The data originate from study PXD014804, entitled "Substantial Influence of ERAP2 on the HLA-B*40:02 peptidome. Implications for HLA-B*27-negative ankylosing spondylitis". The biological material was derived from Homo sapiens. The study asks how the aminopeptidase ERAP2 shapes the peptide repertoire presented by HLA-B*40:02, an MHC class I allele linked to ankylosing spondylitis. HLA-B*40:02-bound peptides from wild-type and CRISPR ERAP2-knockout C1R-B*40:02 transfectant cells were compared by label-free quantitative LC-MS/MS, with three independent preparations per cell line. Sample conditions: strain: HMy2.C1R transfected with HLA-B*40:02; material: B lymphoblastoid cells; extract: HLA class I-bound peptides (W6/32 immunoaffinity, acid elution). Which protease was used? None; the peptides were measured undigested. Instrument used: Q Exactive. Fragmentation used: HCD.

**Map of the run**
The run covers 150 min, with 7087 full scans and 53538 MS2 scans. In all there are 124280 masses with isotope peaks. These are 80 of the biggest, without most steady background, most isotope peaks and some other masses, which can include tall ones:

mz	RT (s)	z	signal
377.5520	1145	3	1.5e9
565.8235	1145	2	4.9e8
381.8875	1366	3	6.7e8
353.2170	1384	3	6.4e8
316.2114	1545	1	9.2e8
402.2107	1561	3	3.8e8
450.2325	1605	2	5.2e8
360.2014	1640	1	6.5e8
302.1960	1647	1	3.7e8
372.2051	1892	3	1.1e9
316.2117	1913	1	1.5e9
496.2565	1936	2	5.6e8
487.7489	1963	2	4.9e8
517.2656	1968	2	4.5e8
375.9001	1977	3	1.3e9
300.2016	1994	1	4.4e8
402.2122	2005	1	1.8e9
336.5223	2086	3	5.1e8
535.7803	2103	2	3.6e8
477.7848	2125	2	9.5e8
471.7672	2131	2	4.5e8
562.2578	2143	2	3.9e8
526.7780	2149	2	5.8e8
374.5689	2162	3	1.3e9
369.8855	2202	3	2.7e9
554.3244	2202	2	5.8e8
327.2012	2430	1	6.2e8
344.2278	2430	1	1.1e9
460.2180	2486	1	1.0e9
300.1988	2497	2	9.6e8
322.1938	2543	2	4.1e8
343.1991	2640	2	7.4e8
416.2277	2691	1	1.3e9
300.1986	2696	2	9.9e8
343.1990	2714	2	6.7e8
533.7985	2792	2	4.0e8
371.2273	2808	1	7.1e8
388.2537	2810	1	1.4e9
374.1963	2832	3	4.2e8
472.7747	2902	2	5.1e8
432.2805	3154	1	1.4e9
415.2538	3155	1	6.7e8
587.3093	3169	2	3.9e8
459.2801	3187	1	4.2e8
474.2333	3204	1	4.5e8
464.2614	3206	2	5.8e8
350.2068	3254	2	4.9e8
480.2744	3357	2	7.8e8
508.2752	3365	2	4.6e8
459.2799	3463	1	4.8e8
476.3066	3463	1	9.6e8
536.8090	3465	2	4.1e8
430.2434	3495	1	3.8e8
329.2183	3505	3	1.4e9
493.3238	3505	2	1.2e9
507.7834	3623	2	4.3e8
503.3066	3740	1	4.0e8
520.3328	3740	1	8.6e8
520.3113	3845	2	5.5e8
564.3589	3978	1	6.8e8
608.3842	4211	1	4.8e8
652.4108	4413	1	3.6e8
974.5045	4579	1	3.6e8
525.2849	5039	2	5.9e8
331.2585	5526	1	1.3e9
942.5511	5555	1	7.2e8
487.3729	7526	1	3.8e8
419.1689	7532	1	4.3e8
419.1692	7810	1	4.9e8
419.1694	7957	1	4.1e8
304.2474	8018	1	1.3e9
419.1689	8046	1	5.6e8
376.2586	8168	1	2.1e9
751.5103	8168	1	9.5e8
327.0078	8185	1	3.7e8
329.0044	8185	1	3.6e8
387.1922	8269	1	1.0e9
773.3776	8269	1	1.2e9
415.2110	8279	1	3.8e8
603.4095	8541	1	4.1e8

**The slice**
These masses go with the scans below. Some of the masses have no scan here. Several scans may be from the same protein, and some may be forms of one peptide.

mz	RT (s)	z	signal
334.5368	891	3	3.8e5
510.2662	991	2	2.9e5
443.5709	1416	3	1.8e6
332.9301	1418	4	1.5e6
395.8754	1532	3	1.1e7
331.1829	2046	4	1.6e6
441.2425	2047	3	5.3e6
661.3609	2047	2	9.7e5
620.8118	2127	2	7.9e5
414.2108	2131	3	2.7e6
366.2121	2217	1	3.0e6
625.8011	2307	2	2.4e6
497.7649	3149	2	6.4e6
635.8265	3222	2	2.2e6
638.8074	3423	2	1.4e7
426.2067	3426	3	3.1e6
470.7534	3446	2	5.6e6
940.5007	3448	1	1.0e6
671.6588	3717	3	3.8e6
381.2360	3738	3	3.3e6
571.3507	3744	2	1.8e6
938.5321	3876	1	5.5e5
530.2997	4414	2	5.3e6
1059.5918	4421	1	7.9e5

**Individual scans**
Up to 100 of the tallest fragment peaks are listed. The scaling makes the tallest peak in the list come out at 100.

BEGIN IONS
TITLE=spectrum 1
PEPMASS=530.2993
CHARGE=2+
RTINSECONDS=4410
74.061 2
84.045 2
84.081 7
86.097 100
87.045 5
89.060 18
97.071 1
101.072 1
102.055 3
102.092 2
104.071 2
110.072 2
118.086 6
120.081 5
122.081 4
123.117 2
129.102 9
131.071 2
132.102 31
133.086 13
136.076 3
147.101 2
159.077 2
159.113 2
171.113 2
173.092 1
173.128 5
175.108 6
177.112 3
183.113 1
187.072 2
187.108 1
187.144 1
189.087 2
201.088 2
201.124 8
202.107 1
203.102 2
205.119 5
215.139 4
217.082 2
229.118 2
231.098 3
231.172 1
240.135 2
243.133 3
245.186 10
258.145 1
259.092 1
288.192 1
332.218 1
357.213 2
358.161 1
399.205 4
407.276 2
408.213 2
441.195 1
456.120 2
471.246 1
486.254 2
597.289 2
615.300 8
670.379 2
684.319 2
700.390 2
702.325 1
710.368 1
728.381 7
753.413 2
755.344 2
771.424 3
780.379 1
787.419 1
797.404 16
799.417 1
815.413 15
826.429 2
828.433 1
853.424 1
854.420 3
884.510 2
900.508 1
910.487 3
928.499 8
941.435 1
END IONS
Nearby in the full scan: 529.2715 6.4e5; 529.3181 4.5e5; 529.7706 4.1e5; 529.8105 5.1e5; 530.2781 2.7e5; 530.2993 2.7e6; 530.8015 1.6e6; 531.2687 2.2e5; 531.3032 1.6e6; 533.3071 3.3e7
Peaks accounted for: L/I immonium = 86.10; y1 = 132.10; b7-H2O = 797.40; b7 = 815.41; y2 = 245.19; b8 = 928.50; internal IS = 201.12; b5 = 615.30; K-NH3 immonium = 84.08; b6 = 728.38; internal IS-CO = 173.13; b7-H2O++ = 399.21; internal EI-CO = 215.14; b8-H2O = 910.49; internal EI = 243.13; internal EE-CO = 231.10; E immonium = 102.06; b7++ = 408.21; E-H2O immonium = 84.05; a6 = 700.39; b5-H2O = 597.29; b2-H2O = 240.14; b3 = 357.21; internal EV = 229.12; b4 = 486.25; b2 = 258.15; a8 = 900.51; internal EVE = 358.16; internal IS-H2O = 183.11; a7 = 787.42; b6-H2O = 710.37; y3 = 332.22; internal VEEI = 471.25; internal EE = 259.09
Candidate peptides:
1. KEVEEISLL (very strong, 99%)
Probably co-isolated: KEGELITIGV, 2+, precursor 529.81. Ions: y1 = 118.09; y2 = 175.11; y3 = 288.19; b6 = 670.38; b7 = 771.42; b8 = 884.51

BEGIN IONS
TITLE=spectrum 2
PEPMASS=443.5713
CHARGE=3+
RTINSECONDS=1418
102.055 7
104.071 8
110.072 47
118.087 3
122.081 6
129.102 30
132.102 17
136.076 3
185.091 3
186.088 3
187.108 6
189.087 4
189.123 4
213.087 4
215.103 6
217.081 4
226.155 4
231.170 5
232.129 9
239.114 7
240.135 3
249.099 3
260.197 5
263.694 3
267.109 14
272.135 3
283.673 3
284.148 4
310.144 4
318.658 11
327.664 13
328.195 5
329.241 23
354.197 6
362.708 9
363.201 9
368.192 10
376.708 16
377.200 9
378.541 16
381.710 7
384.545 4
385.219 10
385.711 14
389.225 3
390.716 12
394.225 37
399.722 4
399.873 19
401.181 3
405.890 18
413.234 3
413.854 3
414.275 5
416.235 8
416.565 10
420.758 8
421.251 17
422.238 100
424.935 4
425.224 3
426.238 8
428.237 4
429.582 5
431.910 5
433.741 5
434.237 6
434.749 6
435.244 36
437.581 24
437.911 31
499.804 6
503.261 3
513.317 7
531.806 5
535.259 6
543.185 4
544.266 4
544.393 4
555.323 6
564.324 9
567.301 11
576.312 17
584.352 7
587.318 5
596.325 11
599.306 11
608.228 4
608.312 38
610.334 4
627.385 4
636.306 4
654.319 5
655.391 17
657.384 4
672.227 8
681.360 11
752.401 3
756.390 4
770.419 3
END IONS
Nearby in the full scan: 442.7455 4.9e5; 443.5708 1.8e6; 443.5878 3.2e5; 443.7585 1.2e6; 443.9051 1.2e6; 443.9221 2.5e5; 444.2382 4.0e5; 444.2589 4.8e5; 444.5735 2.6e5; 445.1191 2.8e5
Peaks accounted for: prec-CH4SO+++ = 422.24; H immonium = 110.07; y5++ = 329.24; y1 = 132.10; b2 = 267.11; b9++ = 599.31; y9++ = 596.33; y9-CH4SO++ = 564.32; b5 = 672.23; E immonium = 102.06; a2 = 239.11; b8++ = 535.26; y8-CH4SO++ = 499.80; y8++ = 531.81; y9-H2O++ = 587.32; y2 = 260.20; b5-CH4SO = 608.23; y4 = 544.39; b4 = 543.19; b2-H2O = 249.10
Candidate peptides:
1. HEM[+15.9949]EEIRKKL (very strong, 99%)

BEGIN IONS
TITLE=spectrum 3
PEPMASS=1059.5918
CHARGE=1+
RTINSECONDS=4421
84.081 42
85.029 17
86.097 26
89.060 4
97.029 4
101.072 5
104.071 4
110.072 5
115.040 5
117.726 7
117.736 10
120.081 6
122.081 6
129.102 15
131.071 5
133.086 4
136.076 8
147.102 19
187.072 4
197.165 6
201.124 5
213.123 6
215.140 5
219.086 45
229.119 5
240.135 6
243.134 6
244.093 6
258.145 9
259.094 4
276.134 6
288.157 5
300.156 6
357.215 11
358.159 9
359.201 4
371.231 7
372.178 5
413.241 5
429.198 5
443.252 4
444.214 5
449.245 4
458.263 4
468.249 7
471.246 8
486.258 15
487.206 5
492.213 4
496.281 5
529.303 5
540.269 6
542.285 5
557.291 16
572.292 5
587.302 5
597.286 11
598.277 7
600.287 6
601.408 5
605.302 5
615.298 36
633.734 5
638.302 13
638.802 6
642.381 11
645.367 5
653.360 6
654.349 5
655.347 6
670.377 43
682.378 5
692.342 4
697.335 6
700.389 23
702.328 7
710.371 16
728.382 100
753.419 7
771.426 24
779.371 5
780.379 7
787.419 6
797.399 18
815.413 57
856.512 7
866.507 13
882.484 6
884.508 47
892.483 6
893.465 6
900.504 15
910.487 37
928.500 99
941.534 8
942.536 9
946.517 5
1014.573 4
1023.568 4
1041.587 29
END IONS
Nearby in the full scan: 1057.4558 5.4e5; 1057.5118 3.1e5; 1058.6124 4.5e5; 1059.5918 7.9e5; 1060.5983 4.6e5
The same neutral mass as scan 1, in a different charge state and at about the same time. Recurring here: that scan's b2, b3, b4, b5, b6, b7 and b8.
Peaks accounted for: b6 = 728.38; b8 = 928.50; b7 = 815.41; K-NH3 immonium = 84.08; b8-H2O = 910.49; b5 = 615.30; prec-H2O = 1041.59; L/I immonium = 86.10; a6 = 700.39; b7-H2O = 797.40; b6-H2O = 710.37; a8 = 900.50; b4 = 486.26; b5-H2O = 597.29; b3 = 357.22; internal EVE = 358.16; b2 = 258.15; internal VEEI = 471.25; b4-H2O = 468.25; b5-NH3 = 598.28; a7 = 787.42; internal EEI = 372.18; internal EVEE = 487.21; a5 = 587.30; internal EISL = 443.25; a4 = 458.26
Candidate peptides:
1. KEVEEISLL (very strong, 99%)

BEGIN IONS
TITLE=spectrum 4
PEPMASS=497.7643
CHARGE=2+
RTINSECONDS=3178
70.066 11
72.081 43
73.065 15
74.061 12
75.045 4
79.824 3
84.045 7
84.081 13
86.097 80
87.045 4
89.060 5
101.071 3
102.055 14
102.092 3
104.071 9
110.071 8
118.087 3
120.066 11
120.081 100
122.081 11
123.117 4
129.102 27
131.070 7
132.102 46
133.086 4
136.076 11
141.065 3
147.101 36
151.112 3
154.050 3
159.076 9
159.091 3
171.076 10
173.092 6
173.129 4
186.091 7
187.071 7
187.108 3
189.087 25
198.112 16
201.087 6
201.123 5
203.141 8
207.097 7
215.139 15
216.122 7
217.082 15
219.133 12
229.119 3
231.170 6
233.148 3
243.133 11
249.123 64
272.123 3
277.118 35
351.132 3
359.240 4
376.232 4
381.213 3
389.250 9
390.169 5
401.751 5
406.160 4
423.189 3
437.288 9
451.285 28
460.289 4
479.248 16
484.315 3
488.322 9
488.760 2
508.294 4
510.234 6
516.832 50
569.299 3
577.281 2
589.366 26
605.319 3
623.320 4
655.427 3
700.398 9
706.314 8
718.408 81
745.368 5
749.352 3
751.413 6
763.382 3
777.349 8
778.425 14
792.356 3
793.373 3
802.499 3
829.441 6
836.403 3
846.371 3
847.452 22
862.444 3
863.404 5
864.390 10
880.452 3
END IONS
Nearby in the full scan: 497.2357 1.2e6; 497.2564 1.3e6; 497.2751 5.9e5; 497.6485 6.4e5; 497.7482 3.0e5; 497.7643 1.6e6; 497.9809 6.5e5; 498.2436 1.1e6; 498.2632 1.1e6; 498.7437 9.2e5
Peaks accounted for: F immonium = 120.08; y6 = 718.41; L/I immonium = 86.10; a2 = 249.12; y1 = 132.10; V immonium = 72.08; b2 = 277.12; y5 = 589.37; y7 = 847.45; y2-H2O = 215.14; E immonium = 102.06; T immonium = 74.06; y6-H2O = 700.40; y3 = 389.25; y4 = 488.32; E-H2O immonium = 84.05; y7-H2O = 829.44; internal TV = 201.12; internal TV-CO = 173.13; b3 = 406.16; y2 = 233.15; prec-H2O++ = 488.76
Candidate peptides:
1. FEETVRTL (very strong, 99%)

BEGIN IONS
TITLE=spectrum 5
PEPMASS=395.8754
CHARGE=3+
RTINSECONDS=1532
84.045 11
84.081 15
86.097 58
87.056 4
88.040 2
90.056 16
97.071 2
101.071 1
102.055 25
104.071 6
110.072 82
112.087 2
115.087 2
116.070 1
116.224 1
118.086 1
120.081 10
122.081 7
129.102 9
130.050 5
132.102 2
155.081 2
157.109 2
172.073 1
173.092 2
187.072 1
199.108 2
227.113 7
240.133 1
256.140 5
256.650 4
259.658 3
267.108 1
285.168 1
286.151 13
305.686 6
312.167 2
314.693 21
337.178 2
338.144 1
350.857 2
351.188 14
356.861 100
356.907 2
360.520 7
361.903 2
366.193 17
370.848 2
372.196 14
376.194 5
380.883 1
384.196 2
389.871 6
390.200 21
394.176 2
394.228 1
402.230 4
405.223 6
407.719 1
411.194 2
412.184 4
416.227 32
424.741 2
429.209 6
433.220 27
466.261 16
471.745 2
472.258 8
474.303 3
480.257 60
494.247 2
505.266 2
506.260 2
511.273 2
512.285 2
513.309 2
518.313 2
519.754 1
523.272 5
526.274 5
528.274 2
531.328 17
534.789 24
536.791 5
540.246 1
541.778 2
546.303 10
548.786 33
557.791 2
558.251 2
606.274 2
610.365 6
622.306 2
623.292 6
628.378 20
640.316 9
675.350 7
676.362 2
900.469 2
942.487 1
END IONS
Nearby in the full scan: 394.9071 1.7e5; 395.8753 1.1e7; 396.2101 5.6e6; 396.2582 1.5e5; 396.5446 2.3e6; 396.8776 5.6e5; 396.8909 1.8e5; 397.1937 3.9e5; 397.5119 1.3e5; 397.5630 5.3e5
Peaks accounted for: H immonium = 110.07; b7++ = 480.26; L/I immonium = 86.10; b8++ = 548.79; b6++ = 416.23; b3 = 433.22; E immonium = 102.06; prec-NH3+++ = 390.20; y1 = 90.06; b2 = 286.15; E-H2O immonium = 84.05; F immonium = 120.08; b4 = 546.30; y5 = 640.32; y2 = 227.11; b5 = 675.35; y5-NH3 = 623.29; prec-H2O+++ = 389.87; a3 = 405.22; y4++ = 256.14; y4 = 511.27; b7-NH3++ = 471.75; y4-NH3 = 494.25; a4 = 518.31; y7 = 900.47; R-NH3 immonium = 112.09; y5-H2O = 622.31; y3-NH3 = 338.14; internal RQ = 285.17; b7-NH3 = 942.49; Q immonium = 101.07
Candidate peptides:
1. REFIERQHA (very strong, 99%)

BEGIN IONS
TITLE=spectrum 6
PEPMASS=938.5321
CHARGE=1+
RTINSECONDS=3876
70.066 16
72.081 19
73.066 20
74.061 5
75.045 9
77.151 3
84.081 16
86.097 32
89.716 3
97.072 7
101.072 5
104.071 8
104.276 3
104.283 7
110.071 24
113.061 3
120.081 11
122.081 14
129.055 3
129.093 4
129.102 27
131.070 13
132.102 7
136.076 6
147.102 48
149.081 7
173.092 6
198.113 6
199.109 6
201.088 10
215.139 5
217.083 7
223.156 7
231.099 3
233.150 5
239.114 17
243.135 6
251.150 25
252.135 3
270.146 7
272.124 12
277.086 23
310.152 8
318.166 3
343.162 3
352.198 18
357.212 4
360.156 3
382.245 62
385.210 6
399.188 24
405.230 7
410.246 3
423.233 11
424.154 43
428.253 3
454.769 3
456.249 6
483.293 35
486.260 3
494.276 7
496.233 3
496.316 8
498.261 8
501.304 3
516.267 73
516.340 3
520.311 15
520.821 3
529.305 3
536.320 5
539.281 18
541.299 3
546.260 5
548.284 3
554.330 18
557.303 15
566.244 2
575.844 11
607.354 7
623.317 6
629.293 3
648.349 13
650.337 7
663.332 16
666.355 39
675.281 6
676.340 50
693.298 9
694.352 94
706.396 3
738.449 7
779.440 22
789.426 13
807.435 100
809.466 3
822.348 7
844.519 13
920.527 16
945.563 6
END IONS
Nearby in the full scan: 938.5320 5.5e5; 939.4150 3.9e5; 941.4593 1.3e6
Peaks accounted for: b8 = 807.44; b7 = 694.35; y3 = 382.25; b7-H2O = 676.34; a7 = 666.36; y4 = 483.29; L/I immonium = 86.10; H immonium = 110.07; a8 = 779.44; b6-H2O = 539.28; internal THI = 352.20; y5 = 554.33; prec-H2O = 920.53; b8-H2O = 789.43; b3 = 272.12; internal LATH = 423.23; b2 = 201.09; internal ATH = 310.15; y1 = 132.10; y7 = 738.45; b4 = 385.21; b5 = 456.25; a2 = 173.09; T immonium = 74.06; y5-H2O = 536.32; a4 = 357.21; a5 = 428.25
Candidate peptides:
1. AEALATHIL (very strong, 99%)

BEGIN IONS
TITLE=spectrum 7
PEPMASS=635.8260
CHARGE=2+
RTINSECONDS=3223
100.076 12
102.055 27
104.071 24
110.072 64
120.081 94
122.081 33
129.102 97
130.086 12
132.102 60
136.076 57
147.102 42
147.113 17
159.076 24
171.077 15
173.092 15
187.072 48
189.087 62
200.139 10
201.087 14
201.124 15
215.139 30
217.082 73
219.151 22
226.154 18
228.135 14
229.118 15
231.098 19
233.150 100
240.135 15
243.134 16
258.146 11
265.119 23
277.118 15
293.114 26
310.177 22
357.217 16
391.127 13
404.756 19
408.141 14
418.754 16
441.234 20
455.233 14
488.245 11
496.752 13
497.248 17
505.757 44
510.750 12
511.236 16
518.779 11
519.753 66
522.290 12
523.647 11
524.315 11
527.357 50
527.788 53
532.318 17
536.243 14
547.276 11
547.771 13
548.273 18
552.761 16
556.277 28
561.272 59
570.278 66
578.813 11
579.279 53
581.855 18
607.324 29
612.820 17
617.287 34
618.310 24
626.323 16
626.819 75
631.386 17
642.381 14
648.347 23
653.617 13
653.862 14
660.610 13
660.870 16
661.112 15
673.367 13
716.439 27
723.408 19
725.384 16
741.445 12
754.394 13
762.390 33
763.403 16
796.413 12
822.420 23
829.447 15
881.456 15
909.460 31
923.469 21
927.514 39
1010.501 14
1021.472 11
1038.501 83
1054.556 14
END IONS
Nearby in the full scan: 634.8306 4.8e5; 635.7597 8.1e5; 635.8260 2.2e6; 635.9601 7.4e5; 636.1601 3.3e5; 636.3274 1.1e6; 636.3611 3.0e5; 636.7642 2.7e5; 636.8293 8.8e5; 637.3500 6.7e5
Peaks accounted for: y2 = 233.15; F immonium = 120.08; b8 = 1038.50; prec-H2O++ = 626.82; b2 = 217.08; b8++ = 519.75; b9++ = 570.28; a2 = 189.09; y1 = 132.10; b9-H2O++ = 561.27; y8++ = 527.79; b6 = 762.39; b7 = 909.46; y2-H2O = 215.14; E immonium = 102.06; b5 = 648.35; b8-NH3++ = 511.24; b7++ = 455.23; a8 = 1010.50; b8-H2O++ = 510.75; b8-NH3 = 1021.47; y8-H2O++ = 518.78
Candidate peptides:
1. SEFRKNFETL (very strong, 99%)

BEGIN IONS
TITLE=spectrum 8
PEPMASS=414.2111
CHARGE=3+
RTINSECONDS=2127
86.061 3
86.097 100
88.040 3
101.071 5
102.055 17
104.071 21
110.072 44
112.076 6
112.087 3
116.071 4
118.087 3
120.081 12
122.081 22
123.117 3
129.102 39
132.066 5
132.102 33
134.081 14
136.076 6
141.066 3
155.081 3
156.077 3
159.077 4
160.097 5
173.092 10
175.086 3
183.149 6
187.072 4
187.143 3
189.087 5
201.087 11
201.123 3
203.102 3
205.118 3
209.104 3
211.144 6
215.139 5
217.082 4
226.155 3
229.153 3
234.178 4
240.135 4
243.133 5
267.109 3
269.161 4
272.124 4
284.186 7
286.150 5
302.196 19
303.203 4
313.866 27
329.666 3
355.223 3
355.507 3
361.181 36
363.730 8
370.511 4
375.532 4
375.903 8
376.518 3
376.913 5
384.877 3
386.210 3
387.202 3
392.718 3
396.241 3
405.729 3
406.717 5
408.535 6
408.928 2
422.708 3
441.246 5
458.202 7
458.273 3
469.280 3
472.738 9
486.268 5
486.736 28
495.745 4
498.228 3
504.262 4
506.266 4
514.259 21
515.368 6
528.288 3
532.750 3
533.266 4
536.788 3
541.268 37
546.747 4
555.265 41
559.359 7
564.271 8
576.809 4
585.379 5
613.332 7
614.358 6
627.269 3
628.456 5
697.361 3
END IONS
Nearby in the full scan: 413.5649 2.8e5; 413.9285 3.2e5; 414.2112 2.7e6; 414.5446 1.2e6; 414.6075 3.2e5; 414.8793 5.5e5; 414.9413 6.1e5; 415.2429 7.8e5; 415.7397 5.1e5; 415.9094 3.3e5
Peaks accounted for: L/I immonium = 86.10; H immonium = 110.07; b8++ = 555.27; y1 = 132.10; b7++ = 486.74; E immonium = 102.06; prec-NH3+++ = 408.54; Q immonium = 101.07; a2 = 189.09; y7-NH3++ = 504.26; b2 = 217.08; y2 = 269.16; b8-NH3++ = 546.75; R-NH3 immonium = 112.09; b6++ = 422.71; b5++ = 329.67
Candidate peptides:
1. SERERWQHL (very strong, 98%)

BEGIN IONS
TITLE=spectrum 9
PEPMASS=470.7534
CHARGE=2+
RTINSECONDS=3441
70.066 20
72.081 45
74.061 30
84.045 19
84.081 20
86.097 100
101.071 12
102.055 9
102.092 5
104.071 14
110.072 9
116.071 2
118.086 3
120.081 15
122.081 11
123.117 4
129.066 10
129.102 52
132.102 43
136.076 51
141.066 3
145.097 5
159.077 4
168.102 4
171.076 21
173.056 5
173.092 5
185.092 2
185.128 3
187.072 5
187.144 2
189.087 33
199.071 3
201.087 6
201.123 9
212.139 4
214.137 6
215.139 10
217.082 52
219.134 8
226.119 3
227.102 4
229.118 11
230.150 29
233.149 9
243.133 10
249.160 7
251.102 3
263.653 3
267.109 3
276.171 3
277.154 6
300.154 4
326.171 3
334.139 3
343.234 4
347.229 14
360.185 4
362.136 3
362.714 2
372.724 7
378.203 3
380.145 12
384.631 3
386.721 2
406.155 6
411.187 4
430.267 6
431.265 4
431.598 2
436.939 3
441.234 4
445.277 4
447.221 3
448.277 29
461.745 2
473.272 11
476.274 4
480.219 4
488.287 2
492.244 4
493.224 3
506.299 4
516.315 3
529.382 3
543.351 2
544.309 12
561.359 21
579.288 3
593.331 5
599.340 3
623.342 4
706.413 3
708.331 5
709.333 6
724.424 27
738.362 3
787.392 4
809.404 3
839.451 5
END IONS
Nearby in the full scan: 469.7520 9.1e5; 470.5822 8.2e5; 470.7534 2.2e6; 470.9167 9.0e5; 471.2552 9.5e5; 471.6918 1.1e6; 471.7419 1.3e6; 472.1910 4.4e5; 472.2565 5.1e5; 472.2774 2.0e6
Peaks accounted for: L/I immonium = 86.10; b2 = 217.08; Y immonium = 136.08; y1 = 132.10; a2 = 189.09; a1 = 74.06; internal TK = 230.15; y4 = 448.28; y6 = 724.42; y5 = 561.36; K-NH3 immonium = 84.08; y3 = 347.23; b3 = 380.15; internal LT = 215.14; y2-H2O = 201.12; y2 = 219.13; internal YL-CO = 249.16; internal YL = 277.15; y4-H2O = 430.27; y7 = 839.45; internal TK-H2O = 212.14; internal LTK = 343.23; internal YLTK = 506.30; internal YLT = 378.20; b2-H2O = 199.07; y6-H2O = 706.41; b3-H2O = 362.14; b7 = 809.40; b4 = 493.22; y6++ = 362.71; prec-H2O++ = 461.75; internal LT-CO = 187.14; y5-H2O = 543.35
Candidate peptides:
1. TDYLTKSL (very strong, 99%)

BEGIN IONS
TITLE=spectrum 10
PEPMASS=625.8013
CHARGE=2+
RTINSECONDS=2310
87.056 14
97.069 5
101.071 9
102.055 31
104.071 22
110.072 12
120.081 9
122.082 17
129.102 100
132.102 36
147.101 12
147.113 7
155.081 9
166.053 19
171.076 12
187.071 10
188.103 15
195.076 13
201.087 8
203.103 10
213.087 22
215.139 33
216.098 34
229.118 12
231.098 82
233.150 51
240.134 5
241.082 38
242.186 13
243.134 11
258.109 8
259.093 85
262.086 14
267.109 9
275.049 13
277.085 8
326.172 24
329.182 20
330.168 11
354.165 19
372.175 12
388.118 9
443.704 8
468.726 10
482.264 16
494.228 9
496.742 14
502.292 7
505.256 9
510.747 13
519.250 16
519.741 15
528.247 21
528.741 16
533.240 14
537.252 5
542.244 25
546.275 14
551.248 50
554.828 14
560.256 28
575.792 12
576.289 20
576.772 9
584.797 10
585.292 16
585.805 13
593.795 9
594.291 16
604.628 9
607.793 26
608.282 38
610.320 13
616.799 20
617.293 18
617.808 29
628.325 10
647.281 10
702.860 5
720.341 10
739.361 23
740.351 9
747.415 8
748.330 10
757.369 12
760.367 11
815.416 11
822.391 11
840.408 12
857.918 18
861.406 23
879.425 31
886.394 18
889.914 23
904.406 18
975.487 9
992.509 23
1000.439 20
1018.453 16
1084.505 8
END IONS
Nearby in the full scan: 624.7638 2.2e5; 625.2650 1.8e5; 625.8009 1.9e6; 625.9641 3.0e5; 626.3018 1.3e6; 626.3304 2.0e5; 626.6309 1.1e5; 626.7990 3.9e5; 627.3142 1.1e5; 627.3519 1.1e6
Peaks accounted for: b2 = 259.09; a2 = 231.10; y2 = 233.15; b9-H2O++ = 551.25; b2-H2O = 241.08; y1 = 132.10; internal NT = 216.10; y2-H2O = 215.14; y7 = 879.43; a1 = 102.06; b9++ = 560.26; b6-H2O = 739.36; y8 = 992.51; y7-H2O = 861.41; prec-H2O++ = 616.80; b8-H2O = 1000.44; y3-H2O = 329.18; b3-H2O = 354.17; b7-H2O = 886.39; b7 = 904.41; prec-NH3++ = 617.29; b8 = 1018.45; b4-H2O = 482.26; internal NT-CO = 188.10; internal KQEM[+15.9949] = 533.24; internal M[+15.9949]N = 262.09; N immonium = 87.06; b5-H2O = 610.32; internal IK = 242.19; b6 = 757.37; b3 = 372.18; b7-CH4SO = 840.41; y3-NH3 = 330.17; internal EI = 243.13; b5 = 628.33; Q immonium = 101.07; y4 = 494.23; y8-NH3 = 975.49; b6-NH3 = 740.35; internal EM[+15.9949] = 277.09; internal QE = 258.11; b7-H2O++ = 443.70
Candidate peptides:
1. EEIKQEM[+15.9949]NTL (very strong, 99%)

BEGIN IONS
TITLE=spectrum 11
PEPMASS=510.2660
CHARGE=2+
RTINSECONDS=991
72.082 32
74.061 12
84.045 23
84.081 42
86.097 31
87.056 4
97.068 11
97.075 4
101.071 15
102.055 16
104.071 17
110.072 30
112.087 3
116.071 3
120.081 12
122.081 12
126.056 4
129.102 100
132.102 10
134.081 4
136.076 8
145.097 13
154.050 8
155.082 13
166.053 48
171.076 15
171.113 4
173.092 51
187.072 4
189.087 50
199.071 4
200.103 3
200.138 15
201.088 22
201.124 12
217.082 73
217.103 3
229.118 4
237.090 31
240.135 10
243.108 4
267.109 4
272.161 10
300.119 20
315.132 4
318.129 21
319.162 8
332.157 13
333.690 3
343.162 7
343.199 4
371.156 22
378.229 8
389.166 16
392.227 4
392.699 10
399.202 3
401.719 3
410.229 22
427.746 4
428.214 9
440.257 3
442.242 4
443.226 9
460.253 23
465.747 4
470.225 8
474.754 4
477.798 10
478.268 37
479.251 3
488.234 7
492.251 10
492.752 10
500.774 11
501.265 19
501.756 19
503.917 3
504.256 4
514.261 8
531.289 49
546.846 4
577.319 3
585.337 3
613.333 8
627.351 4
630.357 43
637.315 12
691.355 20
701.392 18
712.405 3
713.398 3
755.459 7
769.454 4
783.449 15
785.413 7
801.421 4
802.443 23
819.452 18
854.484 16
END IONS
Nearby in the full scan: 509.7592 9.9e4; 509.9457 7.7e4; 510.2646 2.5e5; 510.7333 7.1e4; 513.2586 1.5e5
Peaks accounted for: a2 = 173.09; y1 = 166.05; K-NH3 immonium = 84.08; prec-CH4SO++ = 478.27; y2 = 237.09; L/I immonium = 86.10; E-H2O immonium = 84.05; y7++ = 410.23; b2 = 201.09; y6 = 691.36; prec-H2O++ = 501.27; prec-NH3++ = 501.76; y7 = 819.45; b8 = 854.48; E immonium = 102.06; b7 = 783.45; b4 = 443.23; y7-CH4SO++ = 378.23; b8++ = 427.75; y8++ = 474.75; b7++ = 392.23; y8-H2O++ = 465.75; N immonium = 87.06; y5 = 577.32; R-NH3 immonium = 112.09; b6 = 712.41; y7-NH3++ = 401.72
Candidate peptides:
1. AEKNRLAAM[+15.9949] (strong, 90%)

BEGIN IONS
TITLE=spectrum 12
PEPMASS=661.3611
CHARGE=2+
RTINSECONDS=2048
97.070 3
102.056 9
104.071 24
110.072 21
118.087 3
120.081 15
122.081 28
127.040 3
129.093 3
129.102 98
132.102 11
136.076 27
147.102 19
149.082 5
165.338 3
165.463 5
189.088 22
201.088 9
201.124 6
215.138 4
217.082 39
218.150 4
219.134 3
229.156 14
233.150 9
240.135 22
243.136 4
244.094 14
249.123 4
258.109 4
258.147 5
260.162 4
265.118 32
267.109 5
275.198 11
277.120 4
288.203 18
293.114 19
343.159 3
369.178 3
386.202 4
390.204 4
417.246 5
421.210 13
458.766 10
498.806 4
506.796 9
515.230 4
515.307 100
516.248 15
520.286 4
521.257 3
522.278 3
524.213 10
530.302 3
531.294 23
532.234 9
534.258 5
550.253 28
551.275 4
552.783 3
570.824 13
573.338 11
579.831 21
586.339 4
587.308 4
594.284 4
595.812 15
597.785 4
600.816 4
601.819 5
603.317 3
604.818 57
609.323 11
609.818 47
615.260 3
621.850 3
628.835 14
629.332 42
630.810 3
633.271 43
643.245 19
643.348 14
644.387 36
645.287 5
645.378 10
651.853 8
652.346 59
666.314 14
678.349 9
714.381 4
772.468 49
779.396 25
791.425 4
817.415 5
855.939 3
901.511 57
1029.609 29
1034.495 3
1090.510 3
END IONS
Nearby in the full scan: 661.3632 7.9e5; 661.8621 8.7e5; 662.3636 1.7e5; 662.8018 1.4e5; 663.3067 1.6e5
Peaks accounted for: y8++ = 515.31; prec-H2O++ = 652.35; y7 = 901.51; y6 = 772.47; a2 = 265.12; y8 = 1029.61; b4 = 550.25; Y immonium = 136.08; y4 = 531.29; y9++ = 579.83; b2 = 293.11; y2 = 288.20; b9++ = 595.81; b3 = 421.21; y9-H2O++ = 570.82; y1 = 132.10; b4-H2O = 532.23; E immonium = 102.06; b5 = 678.35; y8-NH3++ = 506.80; y3 = 417.25; b6 = 791.43; b9-NH3++ = 587.31
Candidate peptides:
1. YEKEKLNERL (very strong, 99%)

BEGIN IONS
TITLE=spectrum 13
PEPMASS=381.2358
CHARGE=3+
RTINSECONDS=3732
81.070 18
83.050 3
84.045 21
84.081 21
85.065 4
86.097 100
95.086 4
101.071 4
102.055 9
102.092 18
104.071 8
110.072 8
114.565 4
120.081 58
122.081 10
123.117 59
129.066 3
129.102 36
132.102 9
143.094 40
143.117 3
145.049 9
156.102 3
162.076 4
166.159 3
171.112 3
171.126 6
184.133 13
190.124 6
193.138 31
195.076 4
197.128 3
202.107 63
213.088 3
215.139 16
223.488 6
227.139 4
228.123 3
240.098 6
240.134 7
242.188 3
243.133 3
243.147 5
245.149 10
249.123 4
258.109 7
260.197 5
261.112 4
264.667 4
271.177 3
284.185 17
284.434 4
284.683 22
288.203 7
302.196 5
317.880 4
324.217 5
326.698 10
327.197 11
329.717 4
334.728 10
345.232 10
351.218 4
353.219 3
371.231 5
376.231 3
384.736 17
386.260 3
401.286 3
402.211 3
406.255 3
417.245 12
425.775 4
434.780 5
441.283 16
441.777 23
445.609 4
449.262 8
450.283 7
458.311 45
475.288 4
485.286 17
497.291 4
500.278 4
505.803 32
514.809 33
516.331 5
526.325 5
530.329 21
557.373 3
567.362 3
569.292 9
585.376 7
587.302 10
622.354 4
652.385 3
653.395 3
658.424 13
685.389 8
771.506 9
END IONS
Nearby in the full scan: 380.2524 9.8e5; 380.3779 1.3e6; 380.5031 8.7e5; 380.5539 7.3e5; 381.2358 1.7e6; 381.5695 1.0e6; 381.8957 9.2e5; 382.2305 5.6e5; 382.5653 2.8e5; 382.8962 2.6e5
Peaks accounted for: L/I immonium = 86.10; y8++ = 514.81; b8++ = 505.80; y7-NH3++ = 441.78; E-H2O immonium = 84.05; K-NH3 immonium = 84.08; y4 = 530.33; y7-H2O++ = 441.28; a2 = 215.14; y5 = 658.42; y3 = 417.25; y6 = 771.51; E immonium = 102.06; y1 = 132.10; y2 = 288.20; y7++ = 450.28; internal KIE = 371.23; b8-NH3++ = 497.29; Q immonium = 101.07; y5++ = 329.72; y6++ = 386.26; y2-NH3 = 271.18; b2 = 243.13; internal KIE-H2O = 353.22
Candidate peptides:
1. LEQLKIERL (very strong, 99%)

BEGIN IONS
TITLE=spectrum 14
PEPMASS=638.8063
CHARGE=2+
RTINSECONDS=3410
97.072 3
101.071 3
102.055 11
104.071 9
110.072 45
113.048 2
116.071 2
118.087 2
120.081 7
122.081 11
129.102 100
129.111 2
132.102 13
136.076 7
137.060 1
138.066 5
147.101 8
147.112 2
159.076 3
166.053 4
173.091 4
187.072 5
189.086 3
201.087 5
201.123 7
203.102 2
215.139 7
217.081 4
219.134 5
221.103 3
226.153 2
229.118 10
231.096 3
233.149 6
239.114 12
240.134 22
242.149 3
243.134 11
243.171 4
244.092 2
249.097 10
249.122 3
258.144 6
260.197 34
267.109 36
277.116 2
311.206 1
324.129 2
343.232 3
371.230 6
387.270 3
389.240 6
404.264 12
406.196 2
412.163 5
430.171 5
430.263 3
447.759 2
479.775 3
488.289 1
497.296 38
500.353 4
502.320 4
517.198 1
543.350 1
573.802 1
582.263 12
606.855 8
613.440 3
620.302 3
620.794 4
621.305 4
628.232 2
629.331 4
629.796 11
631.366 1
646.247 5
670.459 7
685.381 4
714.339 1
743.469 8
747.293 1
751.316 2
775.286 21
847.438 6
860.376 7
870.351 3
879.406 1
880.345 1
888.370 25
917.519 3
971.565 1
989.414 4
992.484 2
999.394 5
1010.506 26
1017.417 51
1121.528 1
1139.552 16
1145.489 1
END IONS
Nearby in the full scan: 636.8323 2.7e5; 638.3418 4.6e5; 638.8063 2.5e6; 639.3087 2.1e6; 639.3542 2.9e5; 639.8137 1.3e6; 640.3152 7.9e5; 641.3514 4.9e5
Peaks accounted for: b8 = 1017.42; H immonium = 110.07; b2 = 267.11; y2 = 260.20; y8 = 1010.51; b7 = 888.37; internal EK-H2O = 240.13; b6 = 775.29; y9 = 1139.55; y1 = 132.10; a2 = 239.11; internal EL = 243.13; prec-H2O++ = 629.80; E immonium = 102.06; b2-H2O = 249.10; internal EL-CO = 215.14; a7 = 860.38; Y immonium = 136.08; y3 = 389.24; internal EK = 258.14; y3-H2O = 371.23; y7 = 847.44; b5 = 646.25; b3 = 430.17; b3-H2O = 412.16; b8-H2O = 999.39; y2-NH3 = 243.17; internal SE = 217.08; y4 = 502.32; b7-H2O = 870.35; internal SE-CO = 189.09; y8-H2O = 992.48; b5-H2O = 628.23; a6 = 747.29; y9-H2O = 1121.53; y5 = 631.37; b4 = 517.20
Candidate peptides:
1. HEYSEELEKL (very strong, 99%)

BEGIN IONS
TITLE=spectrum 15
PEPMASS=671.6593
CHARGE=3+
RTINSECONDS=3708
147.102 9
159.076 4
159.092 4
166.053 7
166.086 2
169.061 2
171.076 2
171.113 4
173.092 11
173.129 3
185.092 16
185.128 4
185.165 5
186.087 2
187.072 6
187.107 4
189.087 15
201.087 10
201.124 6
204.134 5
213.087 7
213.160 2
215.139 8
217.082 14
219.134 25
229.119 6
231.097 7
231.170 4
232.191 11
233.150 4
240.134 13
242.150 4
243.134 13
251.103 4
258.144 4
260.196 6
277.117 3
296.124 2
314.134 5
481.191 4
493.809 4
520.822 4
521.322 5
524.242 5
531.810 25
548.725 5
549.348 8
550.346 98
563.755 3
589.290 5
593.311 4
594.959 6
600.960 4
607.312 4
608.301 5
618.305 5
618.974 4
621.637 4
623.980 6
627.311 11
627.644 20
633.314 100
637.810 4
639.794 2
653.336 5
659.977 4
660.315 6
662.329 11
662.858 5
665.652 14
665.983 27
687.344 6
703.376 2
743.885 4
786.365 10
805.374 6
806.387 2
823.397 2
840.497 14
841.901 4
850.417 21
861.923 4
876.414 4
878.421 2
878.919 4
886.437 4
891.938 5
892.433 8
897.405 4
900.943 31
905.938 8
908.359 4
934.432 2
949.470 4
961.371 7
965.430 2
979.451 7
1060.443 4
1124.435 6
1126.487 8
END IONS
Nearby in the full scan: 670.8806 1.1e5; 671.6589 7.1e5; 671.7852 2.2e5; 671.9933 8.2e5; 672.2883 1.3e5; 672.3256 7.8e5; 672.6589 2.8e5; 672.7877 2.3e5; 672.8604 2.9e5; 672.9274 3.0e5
Peaks accounted for: no assignments
Candidate peptides: unknown

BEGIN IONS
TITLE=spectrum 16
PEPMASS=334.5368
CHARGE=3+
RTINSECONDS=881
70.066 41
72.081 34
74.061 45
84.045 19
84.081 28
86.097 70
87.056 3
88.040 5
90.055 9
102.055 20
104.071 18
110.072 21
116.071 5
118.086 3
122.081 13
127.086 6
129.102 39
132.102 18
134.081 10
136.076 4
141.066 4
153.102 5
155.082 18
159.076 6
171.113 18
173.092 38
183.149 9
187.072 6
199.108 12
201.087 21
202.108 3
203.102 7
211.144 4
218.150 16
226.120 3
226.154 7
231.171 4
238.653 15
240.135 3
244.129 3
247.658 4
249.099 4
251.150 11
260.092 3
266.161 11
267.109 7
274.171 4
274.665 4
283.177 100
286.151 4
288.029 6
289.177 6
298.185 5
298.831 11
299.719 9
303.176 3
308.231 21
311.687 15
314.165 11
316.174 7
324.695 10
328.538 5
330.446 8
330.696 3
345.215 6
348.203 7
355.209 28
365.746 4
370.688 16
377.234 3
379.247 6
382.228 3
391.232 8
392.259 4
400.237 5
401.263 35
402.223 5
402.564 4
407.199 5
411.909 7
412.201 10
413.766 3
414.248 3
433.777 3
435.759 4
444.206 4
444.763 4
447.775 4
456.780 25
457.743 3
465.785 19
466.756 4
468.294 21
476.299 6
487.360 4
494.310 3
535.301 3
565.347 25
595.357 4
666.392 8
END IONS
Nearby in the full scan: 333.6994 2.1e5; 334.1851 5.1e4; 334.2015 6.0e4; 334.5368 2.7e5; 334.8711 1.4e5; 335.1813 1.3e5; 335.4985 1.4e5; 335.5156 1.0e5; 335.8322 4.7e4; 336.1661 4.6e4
Peaks accounted for: L/I immonium = 86.10; a2 = 173.09; y7++ = 401.26; V immonium = 72.08; K-NH3 immonium = 84.08; y8-H2O++ = 456.78; b2 = 201.09; y5++ = 308.23; E immonium = 102.06; E-H2O immonium = 84.05; y8++ = 465.79; y1 = 132.10; y5-NH3++ = 299.72; D immonium = 88.04; prec-H2O+++ = 328.54; y7-H2O++ = 392.26; y2 = 231.17; internal EADK = 444.21; b8++ = 435.76; y6++ = 365.75; y4 = 487.36; a3 = 244.13
Candidate peptides:
1. AEADKKKVL (very strong, 99%)

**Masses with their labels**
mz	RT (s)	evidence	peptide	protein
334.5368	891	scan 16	AEADKKKVL	CEP152
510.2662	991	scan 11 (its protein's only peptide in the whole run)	AEKNRLAAM[+15.9949]	RBM23 (rests on one peptide)
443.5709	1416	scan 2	HEM[+15.9949]EEIRKKL	SMC1A
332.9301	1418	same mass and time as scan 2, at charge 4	HEM[+15.9949]EEIRKKL	SMC1A
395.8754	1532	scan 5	REFIERQHA	NDUFB10
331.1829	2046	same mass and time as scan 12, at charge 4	YEKEKLNERL	HSPD1
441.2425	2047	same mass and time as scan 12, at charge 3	YEKEKLNERL	HSPD1
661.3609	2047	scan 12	YEKEKLNERL	HSPD1
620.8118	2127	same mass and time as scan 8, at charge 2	SERERWQHL	ADCY3
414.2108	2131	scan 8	SERERWQHL	ADCY3
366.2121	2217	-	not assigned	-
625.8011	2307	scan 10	EEIKQEM[+15.9949]NTL	SMC1A
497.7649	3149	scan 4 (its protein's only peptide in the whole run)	FEETVRTL	GOLGA7 (rests on one peptide)
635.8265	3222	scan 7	SEFRKNFETL	PBDC1
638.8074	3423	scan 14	HEYSEELEKL	SMC1A
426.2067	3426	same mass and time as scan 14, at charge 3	HEYSEELEKL	SMC1A
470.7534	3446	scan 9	TDYLTKSL	AKAP11
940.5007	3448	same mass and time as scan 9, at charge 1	TDYLTKSL	AKAP11
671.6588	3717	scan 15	not assigned	-
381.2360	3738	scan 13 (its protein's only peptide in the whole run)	LEQLKIERL	WDR33 (rests on one peptide)
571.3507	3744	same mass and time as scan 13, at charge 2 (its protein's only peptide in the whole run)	LEQLKIERL	WDR33 (rests on one peptide)
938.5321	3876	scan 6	AEALATHIL	AKAP11
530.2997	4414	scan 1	KEVEEISLL	NOP56
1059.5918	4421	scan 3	KEVEEISLL	NOP56

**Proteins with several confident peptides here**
- Scans 2, 10 and 14: 3 peptides of Structural maintenance of chromosomes protein 1A (SMC1A, Q14683). These scans cover residues 115-124, 889-898 and 997-1006 of its 1233 residues.
- Scans 6 and 9: 2 peptides of A-kinase anchor protein 11 (AKAP11, Q9UKA4). These scans cover residues 904-911 and 1199-1207 of its 1901 residues.